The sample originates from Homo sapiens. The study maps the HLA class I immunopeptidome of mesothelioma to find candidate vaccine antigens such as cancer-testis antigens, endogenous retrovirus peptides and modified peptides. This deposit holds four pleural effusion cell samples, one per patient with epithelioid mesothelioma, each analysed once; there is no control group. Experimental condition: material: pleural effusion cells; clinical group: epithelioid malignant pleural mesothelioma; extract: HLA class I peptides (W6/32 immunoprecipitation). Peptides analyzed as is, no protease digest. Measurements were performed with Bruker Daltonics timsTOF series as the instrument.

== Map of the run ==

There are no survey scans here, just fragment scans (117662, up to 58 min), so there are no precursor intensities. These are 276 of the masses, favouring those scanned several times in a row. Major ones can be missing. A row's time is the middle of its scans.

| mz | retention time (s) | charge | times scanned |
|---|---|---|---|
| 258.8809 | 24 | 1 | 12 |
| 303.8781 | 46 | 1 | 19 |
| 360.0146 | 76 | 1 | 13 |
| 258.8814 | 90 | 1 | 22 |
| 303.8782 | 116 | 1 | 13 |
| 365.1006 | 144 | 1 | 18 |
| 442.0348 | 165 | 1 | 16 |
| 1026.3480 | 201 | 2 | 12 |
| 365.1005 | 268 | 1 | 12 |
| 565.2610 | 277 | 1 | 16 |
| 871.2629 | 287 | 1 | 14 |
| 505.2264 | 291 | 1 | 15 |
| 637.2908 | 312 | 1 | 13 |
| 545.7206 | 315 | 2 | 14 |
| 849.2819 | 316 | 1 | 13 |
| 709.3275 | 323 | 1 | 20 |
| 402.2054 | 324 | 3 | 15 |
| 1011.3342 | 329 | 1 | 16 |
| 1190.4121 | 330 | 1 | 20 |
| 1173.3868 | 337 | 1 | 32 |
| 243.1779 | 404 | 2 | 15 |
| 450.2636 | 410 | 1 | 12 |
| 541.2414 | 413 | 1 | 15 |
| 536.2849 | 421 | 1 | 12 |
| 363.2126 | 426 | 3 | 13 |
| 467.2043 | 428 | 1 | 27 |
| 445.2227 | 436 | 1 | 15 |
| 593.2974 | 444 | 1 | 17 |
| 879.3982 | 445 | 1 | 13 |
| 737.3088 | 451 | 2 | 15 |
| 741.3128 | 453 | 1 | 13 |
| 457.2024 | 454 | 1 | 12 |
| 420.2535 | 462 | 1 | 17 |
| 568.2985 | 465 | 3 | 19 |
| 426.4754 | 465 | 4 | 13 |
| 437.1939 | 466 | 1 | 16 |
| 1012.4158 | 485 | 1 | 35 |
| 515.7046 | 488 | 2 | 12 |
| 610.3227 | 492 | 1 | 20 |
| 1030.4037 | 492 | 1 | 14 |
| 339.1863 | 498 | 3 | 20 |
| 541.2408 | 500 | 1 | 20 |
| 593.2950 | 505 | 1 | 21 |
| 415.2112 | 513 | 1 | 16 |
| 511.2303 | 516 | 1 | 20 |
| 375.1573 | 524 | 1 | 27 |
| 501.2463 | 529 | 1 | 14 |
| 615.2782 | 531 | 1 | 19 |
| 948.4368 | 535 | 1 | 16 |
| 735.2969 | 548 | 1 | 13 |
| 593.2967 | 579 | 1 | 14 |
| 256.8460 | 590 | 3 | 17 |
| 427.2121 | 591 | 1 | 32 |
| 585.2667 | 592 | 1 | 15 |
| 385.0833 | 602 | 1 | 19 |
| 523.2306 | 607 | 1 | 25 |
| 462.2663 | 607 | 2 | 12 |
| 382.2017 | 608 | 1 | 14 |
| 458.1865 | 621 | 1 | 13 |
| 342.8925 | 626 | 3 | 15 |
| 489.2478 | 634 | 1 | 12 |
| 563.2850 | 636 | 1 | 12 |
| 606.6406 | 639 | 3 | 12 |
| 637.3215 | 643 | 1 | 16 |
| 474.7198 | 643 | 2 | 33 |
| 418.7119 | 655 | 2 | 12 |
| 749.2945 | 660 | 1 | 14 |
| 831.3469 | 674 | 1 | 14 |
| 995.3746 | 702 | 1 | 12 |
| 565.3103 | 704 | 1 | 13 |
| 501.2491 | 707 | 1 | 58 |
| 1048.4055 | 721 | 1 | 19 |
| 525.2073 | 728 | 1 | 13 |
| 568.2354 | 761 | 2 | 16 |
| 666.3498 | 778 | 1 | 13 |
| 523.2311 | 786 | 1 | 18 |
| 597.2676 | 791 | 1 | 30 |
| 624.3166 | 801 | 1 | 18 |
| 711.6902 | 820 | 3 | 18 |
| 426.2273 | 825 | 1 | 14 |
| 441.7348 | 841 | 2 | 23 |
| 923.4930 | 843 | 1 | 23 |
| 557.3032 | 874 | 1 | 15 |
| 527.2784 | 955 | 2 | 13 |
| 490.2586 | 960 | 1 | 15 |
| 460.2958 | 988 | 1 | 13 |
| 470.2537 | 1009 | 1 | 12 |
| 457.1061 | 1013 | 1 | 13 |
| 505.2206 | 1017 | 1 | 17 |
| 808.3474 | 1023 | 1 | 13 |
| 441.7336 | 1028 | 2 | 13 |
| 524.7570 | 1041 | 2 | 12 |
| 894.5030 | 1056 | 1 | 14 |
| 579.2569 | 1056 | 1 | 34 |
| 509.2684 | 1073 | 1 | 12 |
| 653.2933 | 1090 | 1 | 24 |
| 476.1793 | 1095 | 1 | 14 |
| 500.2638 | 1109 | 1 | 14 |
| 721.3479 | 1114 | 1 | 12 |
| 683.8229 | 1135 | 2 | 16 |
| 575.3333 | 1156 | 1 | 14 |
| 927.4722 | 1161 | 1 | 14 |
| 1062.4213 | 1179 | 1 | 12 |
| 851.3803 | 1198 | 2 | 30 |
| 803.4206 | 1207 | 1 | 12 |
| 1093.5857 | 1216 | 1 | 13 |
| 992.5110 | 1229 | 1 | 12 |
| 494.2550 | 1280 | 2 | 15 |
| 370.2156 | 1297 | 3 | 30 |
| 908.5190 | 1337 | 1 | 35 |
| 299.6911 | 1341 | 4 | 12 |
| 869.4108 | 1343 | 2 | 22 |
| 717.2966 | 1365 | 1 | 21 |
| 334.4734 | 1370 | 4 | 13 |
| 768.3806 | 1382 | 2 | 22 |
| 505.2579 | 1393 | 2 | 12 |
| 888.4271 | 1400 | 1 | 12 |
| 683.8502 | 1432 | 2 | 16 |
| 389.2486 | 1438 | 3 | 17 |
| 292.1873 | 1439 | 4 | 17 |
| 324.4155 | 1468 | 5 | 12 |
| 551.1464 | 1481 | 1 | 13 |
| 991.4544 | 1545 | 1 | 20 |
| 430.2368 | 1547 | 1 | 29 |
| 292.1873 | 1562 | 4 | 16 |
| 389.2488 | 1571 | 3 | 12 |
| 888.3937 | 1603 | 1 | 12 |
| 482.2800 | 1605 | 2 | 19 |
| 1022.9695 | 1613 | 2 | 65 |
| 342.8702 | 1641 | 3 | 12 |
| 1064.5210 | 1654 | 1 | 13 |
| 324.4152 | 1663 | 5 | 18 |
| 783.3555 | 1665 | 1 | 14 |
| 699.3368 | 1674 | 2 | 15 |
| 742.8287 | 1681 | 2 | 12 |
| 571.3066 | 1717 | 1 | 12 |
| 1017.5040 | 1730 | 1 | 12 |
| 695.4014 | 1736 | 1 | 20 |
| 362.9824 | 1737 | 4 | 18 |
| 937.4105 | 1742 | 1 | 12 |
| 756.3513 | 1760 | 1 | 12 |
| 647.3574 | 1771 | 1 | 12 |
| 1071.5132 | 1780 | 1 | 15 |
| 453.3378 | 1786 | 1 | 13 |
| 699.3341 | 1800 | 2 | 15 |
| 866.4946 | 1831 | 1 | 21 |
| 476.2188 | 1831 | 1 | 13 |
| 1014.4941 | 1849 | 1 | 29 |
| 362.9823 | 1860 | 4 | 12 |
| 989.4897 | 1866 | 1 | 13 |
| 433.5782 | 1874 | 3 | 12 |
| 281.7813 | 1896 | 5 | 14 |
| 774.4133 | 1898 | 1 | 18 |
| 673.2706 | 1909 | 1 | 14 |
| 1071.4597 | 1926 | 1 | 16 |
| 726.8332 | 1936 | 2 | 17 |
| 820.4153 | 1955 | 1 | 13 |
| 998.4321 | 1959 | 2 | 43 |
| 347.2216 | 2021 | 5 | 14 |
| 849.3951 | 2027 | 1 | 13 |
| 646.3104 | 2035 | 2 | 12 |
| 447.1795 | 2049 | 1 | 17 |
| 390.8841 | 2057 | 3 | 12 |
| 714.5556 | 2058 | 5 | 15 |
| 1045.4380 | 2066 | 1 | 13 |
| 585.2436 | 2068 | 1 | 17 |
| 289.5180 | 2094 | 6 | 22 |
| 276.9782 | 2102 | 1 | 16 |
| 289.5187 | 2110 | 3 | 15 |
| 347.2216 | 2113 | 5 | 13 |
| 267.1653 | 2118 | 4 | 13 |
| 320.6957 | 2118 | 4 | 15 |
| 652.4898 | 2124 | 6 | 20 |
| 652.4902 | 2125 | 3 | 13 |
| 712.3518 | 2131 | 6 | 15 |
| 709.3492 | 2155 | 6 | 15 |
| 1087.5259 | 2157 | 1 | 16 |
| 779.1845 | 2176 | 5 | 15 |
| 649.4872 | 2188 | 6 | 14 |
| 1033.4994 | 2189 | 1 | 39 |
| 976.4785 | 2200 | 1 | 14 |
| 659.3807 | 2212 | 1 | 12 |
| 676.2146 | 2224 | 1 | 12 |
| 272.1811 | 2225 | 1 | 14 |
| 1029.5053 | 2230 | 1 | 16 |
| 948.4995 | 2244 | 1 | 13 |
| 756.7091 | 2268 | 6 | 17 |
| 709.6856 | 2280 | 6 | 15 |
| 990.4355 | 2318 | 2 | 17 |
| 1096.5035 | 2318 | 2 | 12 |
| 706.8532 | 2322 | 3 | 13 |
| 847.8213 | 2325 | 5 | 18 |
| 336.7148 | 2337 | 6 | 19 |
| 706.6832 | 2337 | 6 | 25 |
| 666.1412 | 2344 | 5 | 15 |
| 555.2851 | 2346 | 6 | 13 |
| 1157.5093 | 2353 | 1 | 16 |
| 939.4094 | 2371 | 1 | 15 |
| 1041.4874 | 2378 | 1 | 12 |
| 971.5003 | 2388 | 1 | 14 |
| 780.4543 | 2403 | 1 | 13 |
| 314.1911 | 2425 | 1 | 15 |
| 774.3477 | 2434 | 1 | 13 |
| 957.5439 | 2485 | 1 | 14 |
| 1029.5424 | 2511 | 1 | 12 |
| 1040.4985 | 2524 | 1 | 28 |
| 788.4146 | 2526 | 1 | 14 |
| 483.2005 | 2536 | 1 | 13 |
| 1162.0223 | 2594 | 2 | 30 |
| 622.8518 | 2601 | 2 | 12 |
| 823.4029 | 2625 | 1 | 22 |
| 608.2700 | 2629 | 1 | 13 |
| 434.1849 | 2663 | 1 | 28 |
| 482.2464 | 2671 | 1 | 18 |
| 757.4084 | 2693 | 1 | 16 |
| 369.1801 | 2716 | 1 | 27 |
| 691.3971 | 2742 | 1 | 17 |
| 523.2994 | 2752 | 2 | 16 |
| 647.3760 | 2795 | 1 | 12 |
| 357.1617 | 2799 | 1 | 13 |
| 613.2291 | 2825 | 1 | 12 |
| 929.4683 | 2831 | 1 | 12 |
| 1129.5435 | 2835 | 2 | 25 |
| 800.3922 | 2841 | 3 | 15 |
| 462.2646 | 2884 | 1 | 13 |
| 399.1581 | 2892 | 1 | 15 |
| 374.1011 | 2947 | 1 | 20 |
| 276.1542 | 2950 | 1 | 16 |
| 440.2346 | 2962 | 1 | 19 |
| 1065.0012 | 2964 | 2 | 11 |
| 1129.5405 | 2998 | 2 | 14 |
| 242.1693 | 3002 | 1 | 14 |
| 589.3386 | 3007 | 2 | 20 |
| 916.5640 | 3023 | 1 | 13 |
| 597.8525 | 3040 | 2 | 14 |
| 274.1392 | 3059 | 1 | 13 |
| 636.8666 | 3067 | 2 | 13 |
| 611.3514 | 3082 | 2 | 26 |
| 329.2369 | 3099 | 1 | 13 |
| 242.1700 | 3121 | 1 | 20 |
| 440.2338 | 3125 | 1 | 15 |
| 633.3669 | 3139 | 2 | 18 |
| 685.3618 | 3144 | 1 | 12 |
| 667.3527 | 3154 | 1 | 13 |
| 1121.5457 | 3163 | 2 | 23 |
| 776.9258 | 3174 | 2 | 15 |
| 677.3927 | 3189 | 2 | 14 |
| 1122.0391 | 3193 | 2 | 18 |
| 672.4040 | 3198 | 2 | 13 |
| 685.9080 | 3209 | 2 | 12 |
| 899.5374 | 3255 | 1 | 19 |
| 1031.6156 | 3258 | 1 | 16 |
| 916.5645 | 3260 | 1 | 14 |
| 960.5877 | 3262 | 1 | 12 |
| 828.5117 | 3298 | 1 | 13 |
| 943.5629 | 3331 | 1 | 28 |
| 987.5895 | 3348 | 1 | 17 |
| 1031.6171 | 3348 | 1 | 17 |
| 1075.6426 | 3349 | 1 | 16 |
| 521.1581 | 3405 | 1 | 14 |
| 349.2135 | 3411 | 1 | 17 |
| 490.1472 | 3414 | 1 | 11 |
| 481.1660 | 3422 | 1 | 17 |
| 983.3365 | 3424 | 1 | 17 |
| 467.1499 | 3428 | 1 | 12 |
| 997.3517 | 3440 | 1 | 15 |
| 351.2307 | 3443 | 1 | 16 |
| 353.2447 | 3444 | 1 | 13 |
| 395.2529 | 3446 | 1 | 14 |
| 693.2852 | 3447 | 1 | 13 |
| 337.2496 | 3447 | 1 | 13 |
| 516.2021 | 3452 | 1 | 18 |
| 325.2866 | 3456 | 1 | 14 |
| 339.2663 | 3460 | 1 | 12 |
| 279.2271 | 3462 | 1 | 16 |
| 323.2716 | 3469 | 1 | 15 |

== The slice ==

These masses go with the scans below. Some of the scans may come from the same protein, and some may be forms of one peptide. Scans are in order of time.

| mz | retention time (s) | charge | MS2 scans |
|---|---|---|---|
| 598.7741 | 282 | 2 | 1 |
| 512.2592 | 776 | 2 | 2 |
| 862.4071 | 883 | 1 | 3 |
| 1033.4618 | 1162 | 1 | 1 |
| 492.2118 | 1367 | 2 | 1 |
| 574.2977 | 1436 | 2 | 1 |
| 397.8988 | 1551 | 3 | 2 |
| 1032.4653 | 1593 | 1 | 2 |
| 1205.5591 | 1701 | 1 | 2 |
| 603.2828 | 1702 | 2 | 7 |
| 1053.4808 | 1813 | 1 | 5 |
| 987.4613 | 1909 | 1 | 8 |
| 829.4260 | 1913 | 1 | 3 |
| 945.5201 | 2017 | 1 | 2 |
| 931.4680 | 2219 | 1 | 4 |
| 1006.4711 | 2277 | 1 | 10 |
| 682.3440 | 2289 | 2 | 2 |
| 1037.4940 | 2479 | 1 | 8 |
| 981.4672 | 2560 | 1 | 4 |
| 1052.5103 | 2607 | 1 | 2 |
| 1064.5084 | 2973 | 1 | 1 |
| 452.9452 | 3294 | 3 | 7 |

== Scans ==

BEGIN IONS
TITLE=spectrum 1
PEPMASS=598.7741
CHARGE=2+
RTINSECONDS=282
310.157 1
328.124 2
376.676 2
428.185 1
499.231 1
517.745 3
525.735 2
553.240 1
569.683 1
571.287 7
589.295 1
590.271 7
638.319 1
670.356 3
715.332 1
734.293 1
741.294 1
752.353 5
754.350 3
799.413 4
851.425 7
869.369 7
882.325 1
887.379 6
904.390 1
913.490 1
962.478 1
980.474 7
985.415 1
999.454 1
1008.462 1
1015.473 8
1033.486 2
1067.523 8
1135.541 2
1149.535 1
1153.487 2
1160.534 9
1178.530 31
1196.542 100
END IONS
Ion assignments: y5 at 638.319 | y6 at 752.353 | y7 at 851.425 | y8 at 980.474 | y9 at 1067.523 | b6 at 715.332 | b8 at 887.379 | b9 at 1015.473 | y8-H2O at 962.478 | y9-NH3^2 at 525.735 | b7-H2O at 754.350 | b8-H2O at 869.369 | b9-H2O^2 at 499.231 | p-NH3^2 at 590.271 | p at 1196.542
Shortlist:
1. ESEVNRGDKY (prob. 99%)
Source protein: Kinesin-1 heavy chain (KIF5B, P33176)

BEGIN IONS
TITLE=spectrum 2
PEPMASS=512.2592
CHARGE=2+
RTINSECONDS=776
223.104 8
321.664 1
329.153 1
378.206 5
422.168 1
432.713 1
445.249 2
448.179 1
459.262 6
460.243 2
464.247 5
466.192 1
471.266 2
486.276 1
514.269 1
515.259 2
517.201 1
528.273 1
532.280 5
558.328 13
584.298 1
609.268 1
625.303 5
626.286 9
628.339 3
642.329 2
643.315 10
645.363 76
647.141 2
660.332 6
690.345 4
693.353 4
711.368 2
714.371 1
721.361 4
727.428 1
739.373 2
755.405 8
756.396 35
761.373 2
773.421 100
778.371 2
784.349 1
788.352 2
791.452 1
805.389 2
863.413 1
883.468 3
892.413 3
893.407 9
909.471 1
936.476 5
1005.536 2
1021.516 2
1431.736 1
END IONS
Ion assignments: y4 at 445.249 | y5 at 558.328 | y6 at 645.363 | y7 at 773.421 | y8 at 936.476 | b4 at 466.192 | b8 at 892.413 | y7-H2O at 755.405 | y7-NH3 at 756.396 | b4-H2O at 448.179 | a2 at 223.104
Shortlist:
1. SYQSIALEL (prob. 75%)
Source protein: Rho guanine nucleotide exchange factor 11 (ARHGEF11, O15085), if the peptide is right

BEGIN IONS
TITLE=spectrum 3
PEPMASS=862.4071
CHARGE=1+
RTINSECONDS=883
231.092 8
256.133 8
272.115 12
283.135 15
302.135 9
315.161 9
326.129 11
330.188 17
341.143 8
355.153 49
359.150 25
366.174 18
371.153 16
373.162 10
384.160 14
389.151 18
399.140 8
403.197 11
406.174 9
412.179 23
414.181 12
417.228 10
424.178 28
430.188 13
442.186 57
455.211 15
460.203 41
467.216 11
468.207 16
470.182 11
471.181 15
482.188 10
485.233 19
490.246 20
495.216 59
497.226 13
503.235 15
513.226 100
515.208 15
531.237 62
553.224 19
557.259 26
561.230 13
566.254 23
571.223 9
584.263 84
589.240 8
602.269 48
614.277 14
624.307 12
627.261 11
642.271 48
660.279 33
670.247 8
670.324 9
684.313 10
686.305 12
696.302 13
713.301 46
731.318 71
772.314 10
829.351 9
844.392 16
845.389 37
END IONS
Ion assignments: y5 at 490.246 | b4 at 373.162 | b5 at 430.188 | b6 at 531.237 | b7 at 602.269 | b8 at 731.318 | b4-H2O at 355.153 | b5-H2O at 412.179 | b6-H2O at 513.226 | b7-H2O at 584.263 | b8-H2O at 713.301 | a6 at 503.235 | p-H2O at 844.392 | p-NH3 at 845.389 | int(TAE) at 302.135 | int(GTAE) at 359.150
Shortlist:
1. PTSSGTAEL (prob. 70%)
2. AATESAAEL (prob. 20%)

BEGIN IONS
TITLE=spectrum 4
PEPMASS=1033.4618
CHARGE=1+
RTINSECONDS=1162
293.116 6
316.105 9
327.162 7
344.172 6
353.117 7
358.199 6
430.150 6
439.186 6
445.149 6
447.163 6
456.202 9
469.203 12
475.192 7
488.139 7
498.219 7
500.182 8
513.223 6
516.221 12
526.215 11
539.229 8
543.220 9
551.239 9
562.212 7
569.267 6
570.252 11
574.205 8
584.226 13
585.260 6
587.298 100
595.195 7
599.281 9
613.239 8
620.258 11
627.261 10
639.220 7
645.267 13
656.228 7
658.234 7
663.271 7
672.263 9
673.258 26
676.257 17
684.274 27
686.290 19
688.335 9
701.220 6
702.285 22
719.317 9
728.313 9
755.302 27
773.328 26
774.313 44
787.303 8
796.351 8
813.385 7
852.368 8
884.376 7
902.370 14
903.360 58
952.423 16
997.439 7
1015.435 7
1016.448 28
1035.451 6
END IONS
Ion assignments: y6 at 587.298 | y7 at 688.335 | b4 at 447.163 | b7 at 702.285 | b8 at 773.328 | b9 at 902.370 | y6-H2O at 569.267 | b5-H2O at 526.215 | b6-H2O at 613.239 | b7-H2O at 684.274 | b8-H2O at 755.302 | b9-H2O at 884.376 | p-H2O at 1015.435 | p-NH3 at 1016.448 | int(PSAA) at 327.162 | int(PSAAE) at 456.202
Shortlist:
1. SEETPSAAEL (prob. 99%)
Source protein: Lysine-specific demethylase 5B (KDM5B, Q9UGL1)
Another precursor seems to contribute: GEEVEETEL, charge 1, m/z 1034.45; its peaks: b3 at 316.105 | b6 at 673.258 | b7 at 774.313 | b8 at 903.360

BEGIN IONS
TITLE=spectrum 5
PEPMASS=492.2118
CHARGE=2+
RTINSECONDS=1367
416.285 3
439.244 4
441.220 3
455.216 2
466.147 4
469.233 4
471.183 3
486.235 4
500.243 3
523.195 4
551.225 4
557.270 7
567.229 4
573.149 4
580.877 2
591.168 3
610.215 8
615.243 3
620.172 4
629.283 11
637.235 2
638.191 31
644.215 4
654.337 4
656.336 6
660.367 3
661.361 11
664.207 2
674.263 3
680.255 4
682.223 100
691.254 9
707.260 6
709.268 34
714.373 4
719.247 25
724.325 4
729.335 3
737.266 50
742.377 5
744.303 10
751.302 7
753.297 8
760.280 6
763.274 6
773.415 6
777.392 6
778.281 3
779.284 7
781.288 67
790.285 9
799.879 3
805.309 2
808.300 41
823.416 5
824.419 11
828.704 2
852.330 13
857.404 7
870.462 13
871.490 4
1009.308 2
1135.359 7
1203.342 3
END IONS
Ion assignments: -
Shortlist: no peptide assigned

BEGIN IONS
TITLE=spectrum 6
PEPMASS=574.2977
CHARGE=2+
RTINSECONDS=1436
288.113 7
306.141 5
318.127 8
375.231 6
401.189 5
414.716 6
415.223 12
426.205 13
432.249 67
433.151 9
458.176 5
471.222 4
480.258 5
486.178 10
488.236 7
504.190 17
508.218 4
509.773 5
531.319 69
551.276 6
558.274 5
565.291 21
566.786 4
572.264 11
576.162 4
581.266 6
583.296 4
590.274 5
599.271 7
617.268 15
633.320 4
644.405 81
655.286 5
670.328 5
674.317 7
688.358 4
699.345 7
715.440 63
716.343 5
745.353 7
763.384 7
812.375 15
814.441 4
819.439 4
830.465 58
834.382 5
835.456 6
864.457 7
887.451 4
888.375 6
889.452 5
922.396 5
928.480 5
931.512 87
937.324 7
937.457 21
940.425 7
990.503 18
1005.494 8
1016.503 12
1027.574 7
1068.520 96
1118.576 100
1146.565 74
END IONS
Ion assignments: y3 at 375.231 | y4 at 432.249 | y5 at 531.319 | y6 at 644.405 | y7 at 715.440 | y8 at 830.465 | y9 at 931.512 | b3 at 318.127 | b4 at 433.151 | b5 at 504.190 | b6 at 617.268 | b7 at 716.343 | b10 at 1016.503 | y4-NH3 at 415.223 | b5-H2O at 486.178 | p-H2O^2 at 565.291 | int(TDA) at 288.113
Shortlist:
1. SETDALVGSRL (prob. 99%)
Source protein: Transmembrane protein 179B (TMEM179B, Q7Z7N9)

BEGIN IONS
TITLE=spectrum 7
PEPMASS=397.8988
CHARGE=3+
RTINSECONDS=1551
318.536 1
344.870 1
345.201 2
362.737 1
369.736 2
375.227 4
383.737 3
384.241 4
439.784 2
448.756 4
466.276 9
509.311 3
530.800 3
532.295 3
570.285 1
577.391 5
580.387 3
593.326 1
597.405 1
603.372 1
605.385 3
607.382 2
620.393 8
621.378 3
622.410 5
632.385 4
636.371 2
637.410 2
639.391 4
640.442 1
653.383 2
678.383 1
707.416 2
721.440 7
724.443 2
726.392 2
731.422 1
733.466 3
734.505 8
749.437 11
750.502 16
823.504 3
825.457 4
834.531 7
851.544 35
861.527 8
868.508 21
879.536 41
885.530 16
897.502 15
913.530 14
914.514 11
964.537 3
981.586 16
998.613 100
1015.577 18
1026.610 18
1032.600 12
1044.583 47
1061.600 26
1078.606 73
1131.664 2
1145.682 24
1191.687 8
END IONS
Ion assignments: y4 at 570.285 | y5 at 726.392 | y6 at 825.457 | y8 at 1078.606 | b5 at 622.410 | b6 at 750.502 | b7 at 879.536 | b8 at 1026.610 | y7-NH3 at 964.537 | y8-NH3 at 1061.600 | y8-H2O^2 at 530.800 | b5-NH3 at 605.385 | b6-NH3 at 733.466 | b7-H2O at 861.527 | a7 at 851.544 | a8 at 998.613 | p at 1191.687
Shortlist:
1. LPRVRKEFF (prob. 99%)
Source protein: Coronin-7 (CORO7, P57737)

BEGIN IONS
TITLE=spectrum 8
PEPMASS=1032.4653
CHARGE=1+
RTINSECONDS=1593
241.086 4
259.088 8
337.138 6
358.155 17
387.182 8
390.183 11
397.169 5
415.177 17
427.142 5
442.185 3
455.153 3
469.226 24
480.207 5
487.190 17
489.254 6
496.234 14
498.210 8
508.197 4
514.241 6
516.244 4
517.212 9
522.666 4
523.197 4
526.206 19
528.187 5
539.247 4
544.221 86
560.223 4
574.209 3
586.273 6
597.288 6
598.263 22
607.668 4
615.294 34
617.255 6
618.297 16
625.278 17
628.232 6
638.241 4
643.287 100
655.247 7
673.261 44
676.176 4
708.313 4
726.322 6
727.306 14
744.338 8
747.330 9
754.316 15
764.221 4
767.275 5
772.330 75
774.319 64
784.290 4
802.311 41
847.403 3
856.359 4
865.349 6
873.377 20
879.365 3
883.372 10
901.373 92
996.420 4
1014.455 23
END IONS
Ion assignments: y3 at 390.183 | y4 at 489.254 | y5 at 618.297 | b3 at 358.155 | b4 at 415.177 | b5 at 544.221 | b6 at 643.287 | b7 at 772.330 | b8 at 901.373 | b4-H2O at 397.169 | b5-H2O at 526.206 | b6-H2O at 625.278 | b7-H2O at 754.316 | b8-H2O at 883.372 | a4 at 387.182 | a6 at 615.294 | a7 at 744.338 | a8 at 873.377 | p-H2O at 1014.455 | int(EE) at 259.088
Shortlist:
1. DEIGEVEEL (prob. 80%)
2. GEVEEVEEL (prob. 10%)

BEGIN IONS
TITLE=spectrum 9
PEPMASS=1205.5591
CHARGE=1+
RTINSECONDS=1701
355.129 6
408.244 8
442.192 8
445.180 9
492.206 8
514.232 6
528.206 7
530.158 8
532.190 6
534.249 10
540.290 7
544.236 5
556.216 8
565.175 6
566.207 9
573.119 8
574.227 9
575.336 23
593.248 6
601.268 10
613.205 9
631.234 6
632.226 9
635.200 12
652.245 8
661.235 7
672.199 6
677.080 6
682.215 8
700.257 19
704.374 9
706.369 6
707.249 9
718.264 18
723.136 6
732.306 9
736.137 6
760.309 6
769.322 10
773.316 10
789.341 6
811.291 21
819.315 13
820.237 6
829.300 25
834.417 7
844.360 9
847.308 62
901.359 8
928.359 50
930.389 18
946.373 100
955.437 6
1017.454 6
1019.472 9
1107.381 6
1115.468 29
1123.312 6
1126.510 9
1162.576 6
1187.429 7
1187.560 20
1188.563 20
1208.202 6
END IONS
Ion assignments: y5 at 575.336 | y6 at 704.374 | b5 at 631.234 | b6 at 718.264 | b7 at 847.308 | b8 at 946.373 | b6-H2O at 700.257 | b7-H2O at 829.300 | b8-H2O at 928.359 | a7 at 819.315 | p-H2O at 1187.560 | p-H2O+i at 1188.563
Shortlist:
1. GEWEESEVKL (prob. 99%)
Source protein: Neuroblast differentiation-associated protein AHNAK (AHNAK, Q09666)

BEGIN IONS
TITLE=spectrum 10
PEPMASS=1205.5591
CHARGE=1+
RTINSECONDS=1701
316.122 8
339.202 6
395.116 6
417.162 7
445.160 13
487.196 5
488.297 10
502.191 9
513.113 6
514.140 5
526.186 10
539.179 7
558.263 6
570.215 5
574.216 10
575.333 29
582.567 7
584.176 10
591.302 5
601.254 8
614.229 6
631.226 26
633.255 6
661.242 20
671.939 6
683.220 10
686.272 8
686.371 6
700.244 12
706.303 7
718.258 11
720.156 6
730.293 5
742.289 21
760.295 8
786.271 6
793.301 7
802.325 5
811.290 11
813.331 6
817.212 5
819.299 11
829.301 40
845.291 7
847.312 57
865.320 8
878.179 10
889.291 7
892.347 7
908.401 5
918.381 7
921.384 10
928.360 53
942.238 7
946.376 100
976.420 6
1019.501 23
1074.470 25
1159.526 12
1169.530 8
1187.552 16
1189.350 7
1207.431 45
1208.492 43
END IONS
Same precursor as scan 9 and at about the same time. Recurring here: that scan's b5, b6, b7, b8 and y5.
Ion assignments: y4 at 488.297 | y5 at 575.333 | y8 at 1019.501 | b4 at 502.191 | b5 at 631.226 | b6 at 718.258 | b7 at 847.312 | b8 at 946.376 | b9 at 1074.470 | y6-H2O at 686.371 | b6-H2O at 700.244 | b7-H2O at 829.301 | b8-H2O at 928.360 | a8 at 918.381 | p-H2O at 1187.552 | int(EW) at 316.122 | int(EWEE) at 574.216
Shortlist:
1. GEWEESEVKL (prob. 99%)
Source protein: Neuroblast differentiation-associated protein AHNAK (AHNAK, Q09666)

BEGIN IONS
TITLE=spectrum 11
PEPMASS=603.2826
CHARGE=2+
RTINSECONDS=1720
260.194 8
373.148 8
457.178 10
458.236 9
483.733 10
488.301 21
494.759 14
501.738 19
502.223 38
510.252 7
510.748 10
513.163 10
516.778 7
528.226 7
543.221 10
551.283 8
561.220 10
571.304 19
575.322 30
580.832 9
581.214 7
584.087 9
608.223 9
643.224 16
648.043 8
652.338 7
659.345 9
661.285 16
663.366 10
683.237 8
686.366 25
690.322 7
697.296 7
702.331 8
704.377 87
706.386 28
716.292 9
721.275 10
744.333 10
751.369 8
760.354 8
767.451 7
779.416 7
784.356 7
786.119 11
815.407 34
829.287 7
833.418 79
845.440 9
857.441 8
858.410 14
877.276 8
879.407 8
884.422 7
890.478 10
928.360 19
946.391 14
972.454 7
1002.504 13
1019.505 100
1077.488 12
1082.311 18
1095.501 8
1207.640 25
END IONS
The same neutral mass as scan 10, at another charge and at about the same time. Recurring here: scan 10's b8, y4 and y8.
Ion assignments: y2 at 260.194 | y4 at 488.301 | y6 at 704.377 | y7 at 833.418 | y8 at 1019.505 | y8^2 at 510.252 | b3 at 373.148 | b8 at 946.391 | y6-H2O at 686.366 | y7-H2O at 815.407 | y8-NH3^2 at 501.738 | b7-H2O at 829.287 | b8-H2O at 928.360
Shortlist:
1. GEWEESEVKL (prob. 99%)
Source protein: Neuroblast differentiation-associated protein AHNAK (AHNAK, Q09666)

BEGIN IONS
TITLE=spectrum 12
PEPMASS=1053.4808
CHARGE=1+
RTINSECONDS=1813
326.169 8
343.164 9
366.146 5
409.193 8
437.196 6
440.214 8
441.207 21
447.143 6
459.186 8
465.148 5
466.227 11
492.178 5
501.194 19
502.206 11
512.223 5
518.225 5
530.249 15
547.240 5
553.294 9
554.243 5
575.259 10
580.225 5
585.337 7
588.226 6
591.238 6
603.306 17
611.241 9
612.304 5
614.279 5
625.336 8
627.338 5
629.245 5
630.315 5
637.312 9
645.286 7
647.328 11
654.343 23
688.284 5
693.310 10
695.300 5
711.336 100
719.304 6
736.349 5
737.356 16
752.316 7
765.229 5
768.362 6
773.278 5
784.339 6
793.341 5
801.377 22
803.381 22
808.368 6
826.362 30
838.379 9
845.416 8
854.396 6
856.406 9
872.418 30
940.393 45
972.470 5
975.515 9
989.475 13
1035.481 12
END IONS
Ion assignments: y4 at 501.194 | y5 at 614.279 | y6 at 711.336 | y7 at 826.362 | b3 at 343.164 | b4 at 440.214 | b5 at 553.294 | b6 at 654.343 | b7 at 801.377 | b8 at 872.418 | y4-CH4SO at 437.196 | y6-CH4SO at 647.328 | y6-H2O at 693.310 | y7-H2O at 808.368 | b6-NH3 at 637.312 | b7-NH3 at 784.339 | b8-H2O at 854.396 | p-H2O at 1035.481 | int(IDP) at 326.169 | y4+i at 502.206
Shortlist:
1. NIDPITM[Oxidation]AY (prob. 99%)
Source protein: ERBB receptor feedback inhibitor 1 (ERRFI1, Q9UJM3)

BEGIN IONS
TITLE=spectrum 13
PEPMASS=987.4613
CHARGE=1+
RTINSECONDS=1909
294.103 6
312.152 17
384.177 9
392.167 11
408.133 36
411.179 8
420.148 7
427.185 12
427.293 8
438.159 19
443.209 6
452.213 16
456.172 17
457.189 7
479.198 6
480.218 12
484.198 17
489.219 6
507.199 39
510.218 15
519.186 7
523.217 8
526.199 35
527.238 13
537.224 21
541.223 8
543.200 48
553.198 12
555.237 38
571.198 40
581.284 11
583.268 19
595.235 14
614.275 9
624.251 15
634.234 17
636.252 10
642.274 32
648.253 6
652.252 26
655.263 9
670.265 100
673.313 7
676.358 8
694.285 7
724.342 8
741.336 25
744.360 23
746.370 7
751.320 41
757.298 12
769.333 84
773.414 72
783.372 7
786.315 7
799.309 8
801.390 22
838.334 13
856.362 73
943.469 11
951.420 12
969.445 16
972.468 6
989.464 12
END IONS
Ion assignments: y7 at 744.360 | y8 at 801.390 | b5 at 456.172 | b6 at 555.237 | b7 at 670.265 | b8 at 769.333 | b9 at 856.362 | y8-H2O at 783.372 | b5-H2O at 438.159 | b6-H2O at 537.224 | b7-H2O at 652.252 | b8-H2O at 751.320 | a6 at 527.238 | a7 at 642.274 | a8 at 741.336 | p-H2O at 969.445 | int(PDV) at 312.152 | int(PDVD) at 427.185
Shortlist:
1. GEGPDVDVSL (prob. 99%)
Source protein: Neuroblast differentiation-associated protein AHNAK (AHNAK, Q09666)

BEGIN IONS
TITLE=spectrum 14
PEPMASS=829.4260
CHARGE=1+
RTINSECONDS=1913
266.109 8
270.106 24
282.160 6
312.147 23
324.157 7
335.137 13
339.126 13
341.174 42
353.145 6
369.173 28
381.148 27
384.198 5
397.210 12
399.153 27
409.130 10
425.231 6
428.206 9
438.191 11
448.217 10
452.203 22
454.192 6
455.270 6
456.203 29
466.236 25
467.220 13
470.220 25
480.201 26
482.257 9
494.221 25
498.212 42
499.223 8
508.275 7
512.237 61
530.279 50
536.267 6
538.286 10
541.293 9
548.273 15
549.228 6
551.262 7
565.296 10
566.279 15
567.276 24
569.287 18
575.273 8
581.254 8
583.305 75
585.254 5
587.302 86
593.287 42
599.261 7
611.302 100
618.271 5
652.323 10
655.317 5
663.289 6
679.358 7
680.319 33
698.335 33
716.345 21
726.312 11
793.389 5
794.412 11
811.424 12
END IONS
Ion assignments: y5 at 530.279 | y6 at 587.302 | y7 at 716.345 | b4 at 397.210 | b5 at 512.237 | b6 at 611.302 | b7 at 698.335 | y6-H2O at 569.287 | b5-H2O at 494.221 | b6-H2O at 593.287 | b7-H2O at 680.319 | a6 at 583.305 | p-H2O at 811.424 | int(GPD) at 270.106 | int(GPDV) at 369.173 | int(EGPD) at 399.153
Shortlist:
1. LEGPDVSL (prob. 85%)
2. IDAPDVSI (prob. 15%)
Source protein: Neuroblast differentiation-associated protein AHNAK (AHNAK, Q09666)

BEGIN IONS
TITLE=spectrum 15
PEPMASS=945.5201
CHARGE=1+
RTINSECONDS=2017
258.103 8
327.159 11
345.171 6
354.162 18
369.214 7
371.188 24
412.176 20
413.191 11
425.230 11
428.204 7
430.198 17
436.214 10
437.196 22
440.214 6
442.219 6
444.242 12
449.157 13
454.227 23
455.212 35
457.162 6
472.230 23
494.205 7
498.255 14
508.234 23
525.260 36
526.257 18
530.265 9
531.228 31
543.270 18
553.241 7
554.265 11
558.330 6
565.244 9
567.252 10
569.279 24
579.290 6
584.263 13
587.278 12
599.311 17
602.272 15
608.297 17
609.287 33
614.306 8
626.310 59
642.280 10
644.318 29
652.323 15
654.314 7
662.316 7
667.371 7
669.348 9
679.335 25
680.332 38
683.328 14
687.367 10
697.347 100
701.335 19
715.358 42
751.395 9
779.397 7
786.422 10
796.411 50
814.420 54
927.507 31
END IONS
Ion assignments: b2 at 258.103 | b3 at 371.188 | b4 at 472.230 | b5 at 543.270 | b6 at 644.318 | b7 at 715.358 | b8 at 814.420 | b4-H2O at 454.227 | b4-NH3 at 455.212 | b5-H2O at 525.260 | b6-H2O at 626.310 | b7-H2O at 697.347 | b8-H2O at 796.411 | a4 at 444.242 | a7 at 687.367 | a8 at 786.422 | p-H2O at 927.507 | int(TATA) at 345.171 | b5-H2O+i at 526.257
Shortlist:
1. QEITATAVL (prob. 99%)
Source protein: RNA-binding protein with serine-rich domain 1 (RNPS1, Q15287)

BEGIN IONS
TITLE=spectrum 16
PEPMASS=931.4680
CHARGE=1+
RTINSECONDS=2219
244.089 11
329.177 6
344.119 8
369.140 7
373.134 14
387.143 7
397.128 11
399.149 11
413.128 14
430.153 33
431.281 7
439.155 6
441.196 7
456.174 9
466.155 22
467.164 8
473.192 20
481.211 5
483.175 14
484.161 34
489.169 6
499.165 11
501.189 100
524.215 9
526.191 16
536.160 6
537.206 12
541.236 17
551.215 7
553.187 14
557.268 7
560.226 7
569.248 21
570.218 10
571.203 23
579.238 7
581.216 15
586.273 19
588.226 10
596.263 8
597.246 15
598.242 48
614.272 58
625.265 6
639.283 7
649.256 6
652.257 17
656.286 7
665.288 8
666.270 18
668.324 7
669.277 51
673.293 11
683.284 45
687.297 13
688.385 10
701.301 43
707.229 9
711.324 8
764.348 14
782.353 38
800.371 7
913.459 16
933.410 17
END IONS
Ion assignments: y4 at 431.281 | y7 at 688.385 | b2 at 244.089 | b3 at 373.134 | b4 at 430.153 | b5 at 501.189 | b6 at 614.272 | b7 at 701.301 | b8 at 800.371 | b4-NH3 at 413.128 | b5-H2O at 483.175 | b5-NH3 at 484.161 | b6-H2O at 596.263 | b6-NH3 at 597.246 | b7-H2O at 683.284 | b8-H2O at 782.353 | a5 at 473.192 | a6 at 586.273 | p-H2O at 913.459 | int(GALS) at 329.177 | int(EEGA) at 387.143
Shortlist:
1. NEEGALSVL (prob. 99%)
Source protein: Heterogeneous nuclear ribonucleoprotein R (HNRNPR, O43390)

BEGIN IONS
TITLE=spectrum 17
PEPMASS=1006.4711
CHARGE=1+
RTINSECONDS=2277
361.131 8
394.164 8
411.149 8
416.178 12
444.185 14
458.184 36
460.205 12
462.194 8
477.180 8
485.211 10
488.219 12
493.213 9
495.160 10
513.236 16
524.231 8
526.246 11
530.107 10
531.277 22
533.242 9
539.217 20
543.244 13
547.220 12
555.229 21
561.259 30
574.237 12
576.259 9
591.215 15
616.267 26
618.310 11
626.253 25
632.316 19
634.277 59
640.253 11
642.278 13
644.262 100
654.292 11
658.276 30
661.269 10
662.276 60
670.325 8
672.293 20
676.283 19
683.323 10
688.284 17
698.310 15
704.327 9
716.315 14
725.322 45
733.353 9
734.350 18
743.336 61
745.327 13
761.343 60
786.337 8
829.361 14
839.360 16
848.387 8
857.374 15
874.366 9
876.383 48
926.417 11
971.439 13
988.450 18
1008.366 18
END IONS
Ion assignments: y4 at 531.277 | y5 at 618.310 | b6 at 662.276 | b7 at 761.343 | b5-H2O at 458.184 | b6-H2O at 644.262 | b7-H2O at 743.336 | b8-H2O at 857.374 | a6 at 634.277 | a7 at 733.353 | p-H2O at 988.450 | int(TSSW) at 462.194
Shortlist:
1. AETSSWVNL (prob. 90%)
Source protein: Transmembrane protein 179B (TMEM179B, Q7Z7N9)

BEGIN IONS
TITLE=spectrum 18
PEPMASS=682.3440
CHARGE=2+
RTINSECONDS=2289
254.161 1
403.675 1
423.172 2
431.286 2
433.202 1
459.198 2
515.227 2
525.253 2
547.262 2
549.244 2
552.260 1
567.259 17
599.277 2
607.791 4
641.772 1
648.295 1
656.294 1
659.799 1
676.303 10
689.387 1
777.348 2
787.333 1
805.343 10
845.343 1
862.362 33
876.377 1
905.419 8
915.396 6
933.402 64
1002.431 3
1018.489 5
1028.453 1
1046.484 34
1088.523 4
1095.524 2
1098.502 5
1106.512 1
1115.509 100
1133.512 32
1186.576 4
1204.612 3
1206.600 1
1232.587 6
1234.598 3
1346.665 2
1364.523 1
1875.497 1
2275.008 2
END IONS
Relative to scan 16, this peptide measures about 432.21 Da heavier. Shared peaks include that scan's y4. Shifted by that mass: scan 16's b2 to 676.303 (b5 here), b3 to 805.343 (b6 here), b4 to 862.362 (b7 here), b5 to 933.402 (b8 here), b6 to 1046.484 (b9 here).
Ion assignments: y4 at 431.286 | b4 at 547.262 | b5 at 676.303 | b6 at 805.343 | b7 at 862.362 | b8 at 933.402 | b9 at 1046.484 | b10 at 1133.512 | b10^2 at 567.259 | b11 at 1232.587 | b6-H2O at 787.333 | b7-NH3 at 845.343 | b7-NH3^2 at 423.172 | b8-H2O at 915.396 | b9-NH3^2 at 515.227 | b10-H2O at 1115.509 | b11-H2O^2 at 607.791 | a6 at 777.348 | a8 at 905.419 | a9 at 1018.489
Shortlist:
1. REFNEEGALSVL (prob. 99%)
Source protein: Heterogeneous nuclear ribonucleoprotein R (HNRNPR, O43390)

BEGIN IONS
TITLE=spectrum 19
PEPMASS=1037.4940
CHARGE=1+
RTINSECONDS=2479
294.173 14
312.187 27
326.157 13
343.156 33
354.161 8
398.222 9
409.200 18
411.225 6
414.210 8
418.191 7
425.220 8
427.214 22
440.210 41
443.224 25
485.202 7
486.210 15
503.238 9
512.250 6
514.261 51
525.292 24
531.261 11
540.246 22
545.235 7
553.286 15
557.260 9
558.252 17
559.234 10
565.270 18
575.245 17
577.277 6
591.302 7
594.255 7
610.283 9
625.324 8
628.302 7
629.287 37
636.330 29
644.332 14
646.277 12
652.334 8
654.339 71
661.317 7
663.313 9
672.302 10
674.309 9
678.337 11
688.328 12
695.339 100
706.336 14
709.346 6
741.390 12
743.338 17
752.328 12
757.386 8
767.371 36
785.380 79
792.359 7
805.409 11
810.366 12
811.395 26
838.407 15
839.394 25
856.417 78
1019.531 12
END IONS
Compared with scan 12, this peptide measures about 15.99 Da lighter. The peaks in common include that scan's b3, b4, b5 and b6. Moved by the same mass: that scan's b7 to 785.380, b8 to 856.417, y4 to 485.202, y6 to 695.339, y7 to 810.366.
Ion assignments: y4 at 485.202 | y6 at 695.339 | y7 at 810.366 | b3 at 343.156 | b4 at 440.210 | b5 at 553.286 | b6 at 654.339 | b7 at 785.380 | b8 at 856.417 | y7-H2O at 792.359 | b6-H2O at 636.330 | b7-H2O at 767.371 | b8-H2O at 838.407 | b8-NH3 at 839.394 | a5 at 525.292 | a7 at 757.386 | int(PIT) at 312.187 | int(DPIT) at 427.214 | int(PITM) at 443.224 | int(PITMA) at 514.261
Shortlist:
1. NIDPITMAY (prob. 99%)
Source protein: ERBB receptor feedback inhibitor 1 (ERRFI1, Q9UJM3)

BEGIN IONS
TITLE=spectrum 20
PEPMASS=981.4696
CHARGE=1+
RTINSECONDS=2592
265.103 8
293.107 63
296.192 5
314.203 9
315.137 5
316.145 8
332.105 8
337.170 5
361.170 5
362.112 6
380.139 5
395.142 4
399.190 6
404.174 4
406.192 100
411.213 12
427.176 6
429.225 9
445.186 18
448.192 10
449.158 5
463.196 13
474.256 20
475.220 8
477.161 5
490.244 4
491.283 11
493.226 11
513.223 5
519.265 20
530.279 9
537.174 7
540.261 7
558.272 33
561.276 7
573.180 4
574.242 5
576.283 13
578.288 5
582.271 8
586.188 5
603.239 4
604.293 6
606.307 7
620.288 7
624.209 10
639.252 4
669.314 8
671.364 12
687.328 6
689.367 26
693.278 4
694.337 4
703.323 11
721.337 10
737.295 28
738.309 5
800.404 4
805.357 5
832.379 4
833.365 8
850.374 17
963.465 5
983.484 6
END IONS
Ion assignments: y4 at 463.196 | y5 at 576.283 | y6 at 689.367 | b2 at 293.107 | b3 at 406.192 | b4 at 519.265 | b5 at 606.307 | b6 at 721.337 | b7 at 850.374 | y4-H2O at 445.186 | y5-H2O at 558.272 | y6-H2O at 671.364 | y7-H2O at 800.404 | b6-H2O at 703.323 | b7-H2O at 832.379 | a4 at 491.283 | p-H2O at 963.465 | int(LLS-H2O) at 296.192 | int(LLS) at 314.203 | int(LSD) at 316.145 | int(SDE) at 332.105 | int(LLSD) at 429.225
Shortlist:
1. YELLSDEL (prob. 99%)
Source protein: Kinesin-1 heavy chain (KIF5B, P33176)

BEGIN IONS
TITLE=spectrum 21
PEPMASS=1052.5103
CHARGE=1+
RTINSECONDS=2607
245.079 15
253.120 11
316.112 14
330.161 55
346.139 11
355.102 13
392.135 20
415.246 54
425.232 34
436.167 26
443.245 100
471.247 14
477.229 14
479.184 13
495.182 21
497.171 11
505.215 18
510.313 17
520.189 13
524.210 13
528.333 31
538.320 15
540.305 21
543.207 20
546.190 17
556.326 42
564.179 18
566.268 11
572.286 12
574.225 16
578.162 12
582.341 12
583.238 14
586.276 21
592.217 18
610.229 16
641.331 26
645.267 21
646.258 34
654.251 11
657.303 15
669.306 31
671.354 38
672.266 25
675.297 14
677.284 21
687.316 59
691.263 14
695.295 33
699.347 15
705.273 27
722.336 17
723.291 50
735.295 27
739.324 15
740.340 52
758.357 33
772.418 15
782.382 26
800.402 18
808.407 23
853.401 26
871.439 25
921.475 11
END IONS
Ion assignments: y2 at 253.120 | y4 at 497.171 | b3 at 330.161 | b4 at 443.245 | b5 at 556.326 | b6 at 671.354 | b7 at 800.402 | b8 at 871.439 | y4-H2O at 479.184 | b4-H2O at 425.232 | b5-H2O at 538.320 | b7-H2O at 782.382 | b8-H2O at 853.401 | a4 at 415.246 | a5 at 528.333 | int(DEA) at 316.112 | int(LIDE) at 471.247
Shortlist:
1. TLDLIDEAY (prob. 99%)
Source protein: Large ribosomal subunit protein bL28m (MRPL28, Q13084)

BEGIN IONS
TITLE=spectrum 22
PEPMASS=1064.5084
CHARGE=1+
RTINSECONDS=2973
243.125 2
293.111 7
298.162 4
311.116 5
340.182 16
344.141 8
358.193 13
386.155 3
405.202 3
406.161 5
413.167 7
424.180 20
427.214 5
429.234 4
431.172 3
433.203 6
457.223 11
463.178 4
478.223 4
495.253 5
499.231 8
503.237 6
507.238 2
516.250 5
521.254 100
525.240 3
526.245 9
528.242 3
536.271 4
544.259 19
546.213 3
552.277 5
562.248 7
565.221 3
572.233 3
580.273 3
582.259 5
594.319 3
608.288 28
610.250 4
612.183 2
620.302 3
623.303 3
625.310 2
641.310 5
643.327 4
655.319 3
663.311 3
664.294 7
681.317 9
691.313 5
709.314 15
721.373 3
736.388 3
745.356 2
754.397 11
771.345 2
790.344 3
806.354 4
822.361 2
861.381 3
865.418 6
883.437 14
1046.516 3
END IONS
Ion assignments: y2 at 311.116 | y4 at 521.254 | y5 at 608.288 | y6 at 721.373 | b3 at 344.141 | b4 at 457.223 | b5 at 544.259 | b6 at 641.310 | b7 at 754.397 | b8 at 883.437 | y2-H2O at 293.111 | y4-H2O at 503.237 | b5-H2O at 526.245 | b6-H2O at 623.303 | b7-H2O at 736.388 | b8-H2O at 865.418 | a4 at 429.234 | p-H2O at 1046.516 | int(PLE) at 340.182 | int(SPLE) at 427.214
Shortlist:
1. DLDLSPLEY (prob. 99%)
Source protein: ATP-binding cassette sub-family F member 2 (ABCF2, Q9UG63)

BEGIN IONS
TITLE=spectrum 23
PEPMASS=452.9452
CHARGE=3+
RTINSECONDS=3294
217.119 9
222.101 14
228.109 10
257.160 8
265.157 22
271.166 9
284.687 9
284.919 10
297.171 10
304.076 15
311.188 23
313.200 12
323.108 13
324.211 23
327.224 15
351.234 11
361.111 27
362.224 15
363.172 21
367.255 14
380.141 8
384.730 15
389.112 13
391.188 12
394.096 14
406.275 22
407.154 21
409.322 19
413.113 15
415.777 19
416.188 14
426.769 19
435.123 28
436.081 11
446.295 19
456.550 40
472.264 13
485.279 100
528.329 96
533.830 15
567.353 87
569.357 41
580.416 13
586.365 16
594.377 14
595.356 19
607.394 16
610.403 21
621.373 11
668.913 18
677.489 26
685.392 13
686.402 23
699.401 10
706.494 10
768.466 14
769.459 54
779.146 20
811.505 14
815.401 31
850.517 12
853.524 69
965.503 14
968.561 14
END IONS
Ion assignments: -
Shortlist: no confident match

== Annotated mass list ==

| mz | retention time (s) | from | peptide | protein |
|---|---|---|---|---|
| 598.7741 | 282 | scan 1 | ESEVNRGDKY | KIF5B |
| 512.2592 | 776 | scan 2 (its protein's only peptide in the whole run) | SYQSIALEL (uncertain) | ARHGEF11, if the peptide is right (rests on one peptide) |
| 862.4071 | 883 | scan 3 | PTSSGTAEL (uncertain) | - |
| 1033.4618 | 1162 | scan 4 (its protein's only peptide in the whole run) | SEETPSAAEL | KDM5B (rests on one peptide) |
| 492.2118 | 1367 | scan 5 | unlabelled | - |
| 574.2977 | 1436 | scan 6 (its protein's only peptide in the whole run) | SETDALVGSRL | TMEM179B (rests on one peptide) |
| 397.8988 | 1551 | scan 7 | LPRVRKEFF | CORO7 |
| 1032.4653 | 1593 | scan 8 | DEIGEVEEL (uncertain) | - |
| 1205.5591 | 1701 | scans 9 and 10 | GEWEESEVKL | AHNAK |
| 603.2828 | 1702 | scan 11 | GEWEESEVKL | AHNAK |
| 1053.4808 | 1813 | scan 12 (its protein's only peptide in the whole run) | NIDPITM[Oxidation]AY | ERRFI1 (rests on one peptide) |
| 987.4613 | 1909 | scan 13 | GEGPDVDVSL | AHNAK |
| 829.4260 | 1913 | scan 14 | LEGPDVSL | AHNAK |
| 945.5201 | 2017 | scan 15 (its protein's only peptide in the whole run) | QEITATAVL | RNPS1 (rests on one peptide) |
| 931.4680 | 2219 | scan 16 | NEEGALSVL | HNRNPR |
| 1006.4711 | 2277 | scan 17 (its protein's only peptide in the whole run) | AETSSWVNL | TMEM179B (rests on one peptide) |
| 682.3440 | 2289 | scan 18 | REFNEEGALSVL | HNRNPR |
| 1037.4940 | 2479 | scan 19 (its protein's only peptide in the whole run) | NIDPITMAY | ERRFI1 (rests on one peptide) |
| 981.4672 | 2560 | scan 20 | YELLSDEL | KIF5B |
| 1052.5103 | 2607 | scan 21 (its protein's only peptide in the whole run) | TLDLIDEAY | MRPL28 (rests on one peptide) |
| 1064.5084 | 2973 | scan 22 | DLDLSPLEY | ABCF2 |
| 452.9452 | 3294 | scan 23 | unlabelled | - |

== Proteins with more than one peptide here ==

- Scans 1 and 20: 2 peptides of Kinesin-1 heavy chain (KIF5B, P33176). These scans cover residues 20-29 and 516-523 of its 963 residues.
- Scans 6 and 17: 2 peptides of Transmembrane protein 179B (TMEM179B, Q7Z7N9). These scans cover residues 165-173 and 206-216 of its 219 residues.
- Scans 9, 10, 11, 13 and 14: 3 peptides of Neuroblast differentiation-associated protein AHNAK (AHNAK, Q09666). These scans cover residues 4795-4804, 5273-5280 and 5698-5707 of its 5890 residues.
- Scans 16 and 18: 2 peptides of Heterogeneous nuclear ribonucleoprotein R (HNRNPR, O43390). These scans cover residues 69-80 of its 633 residues.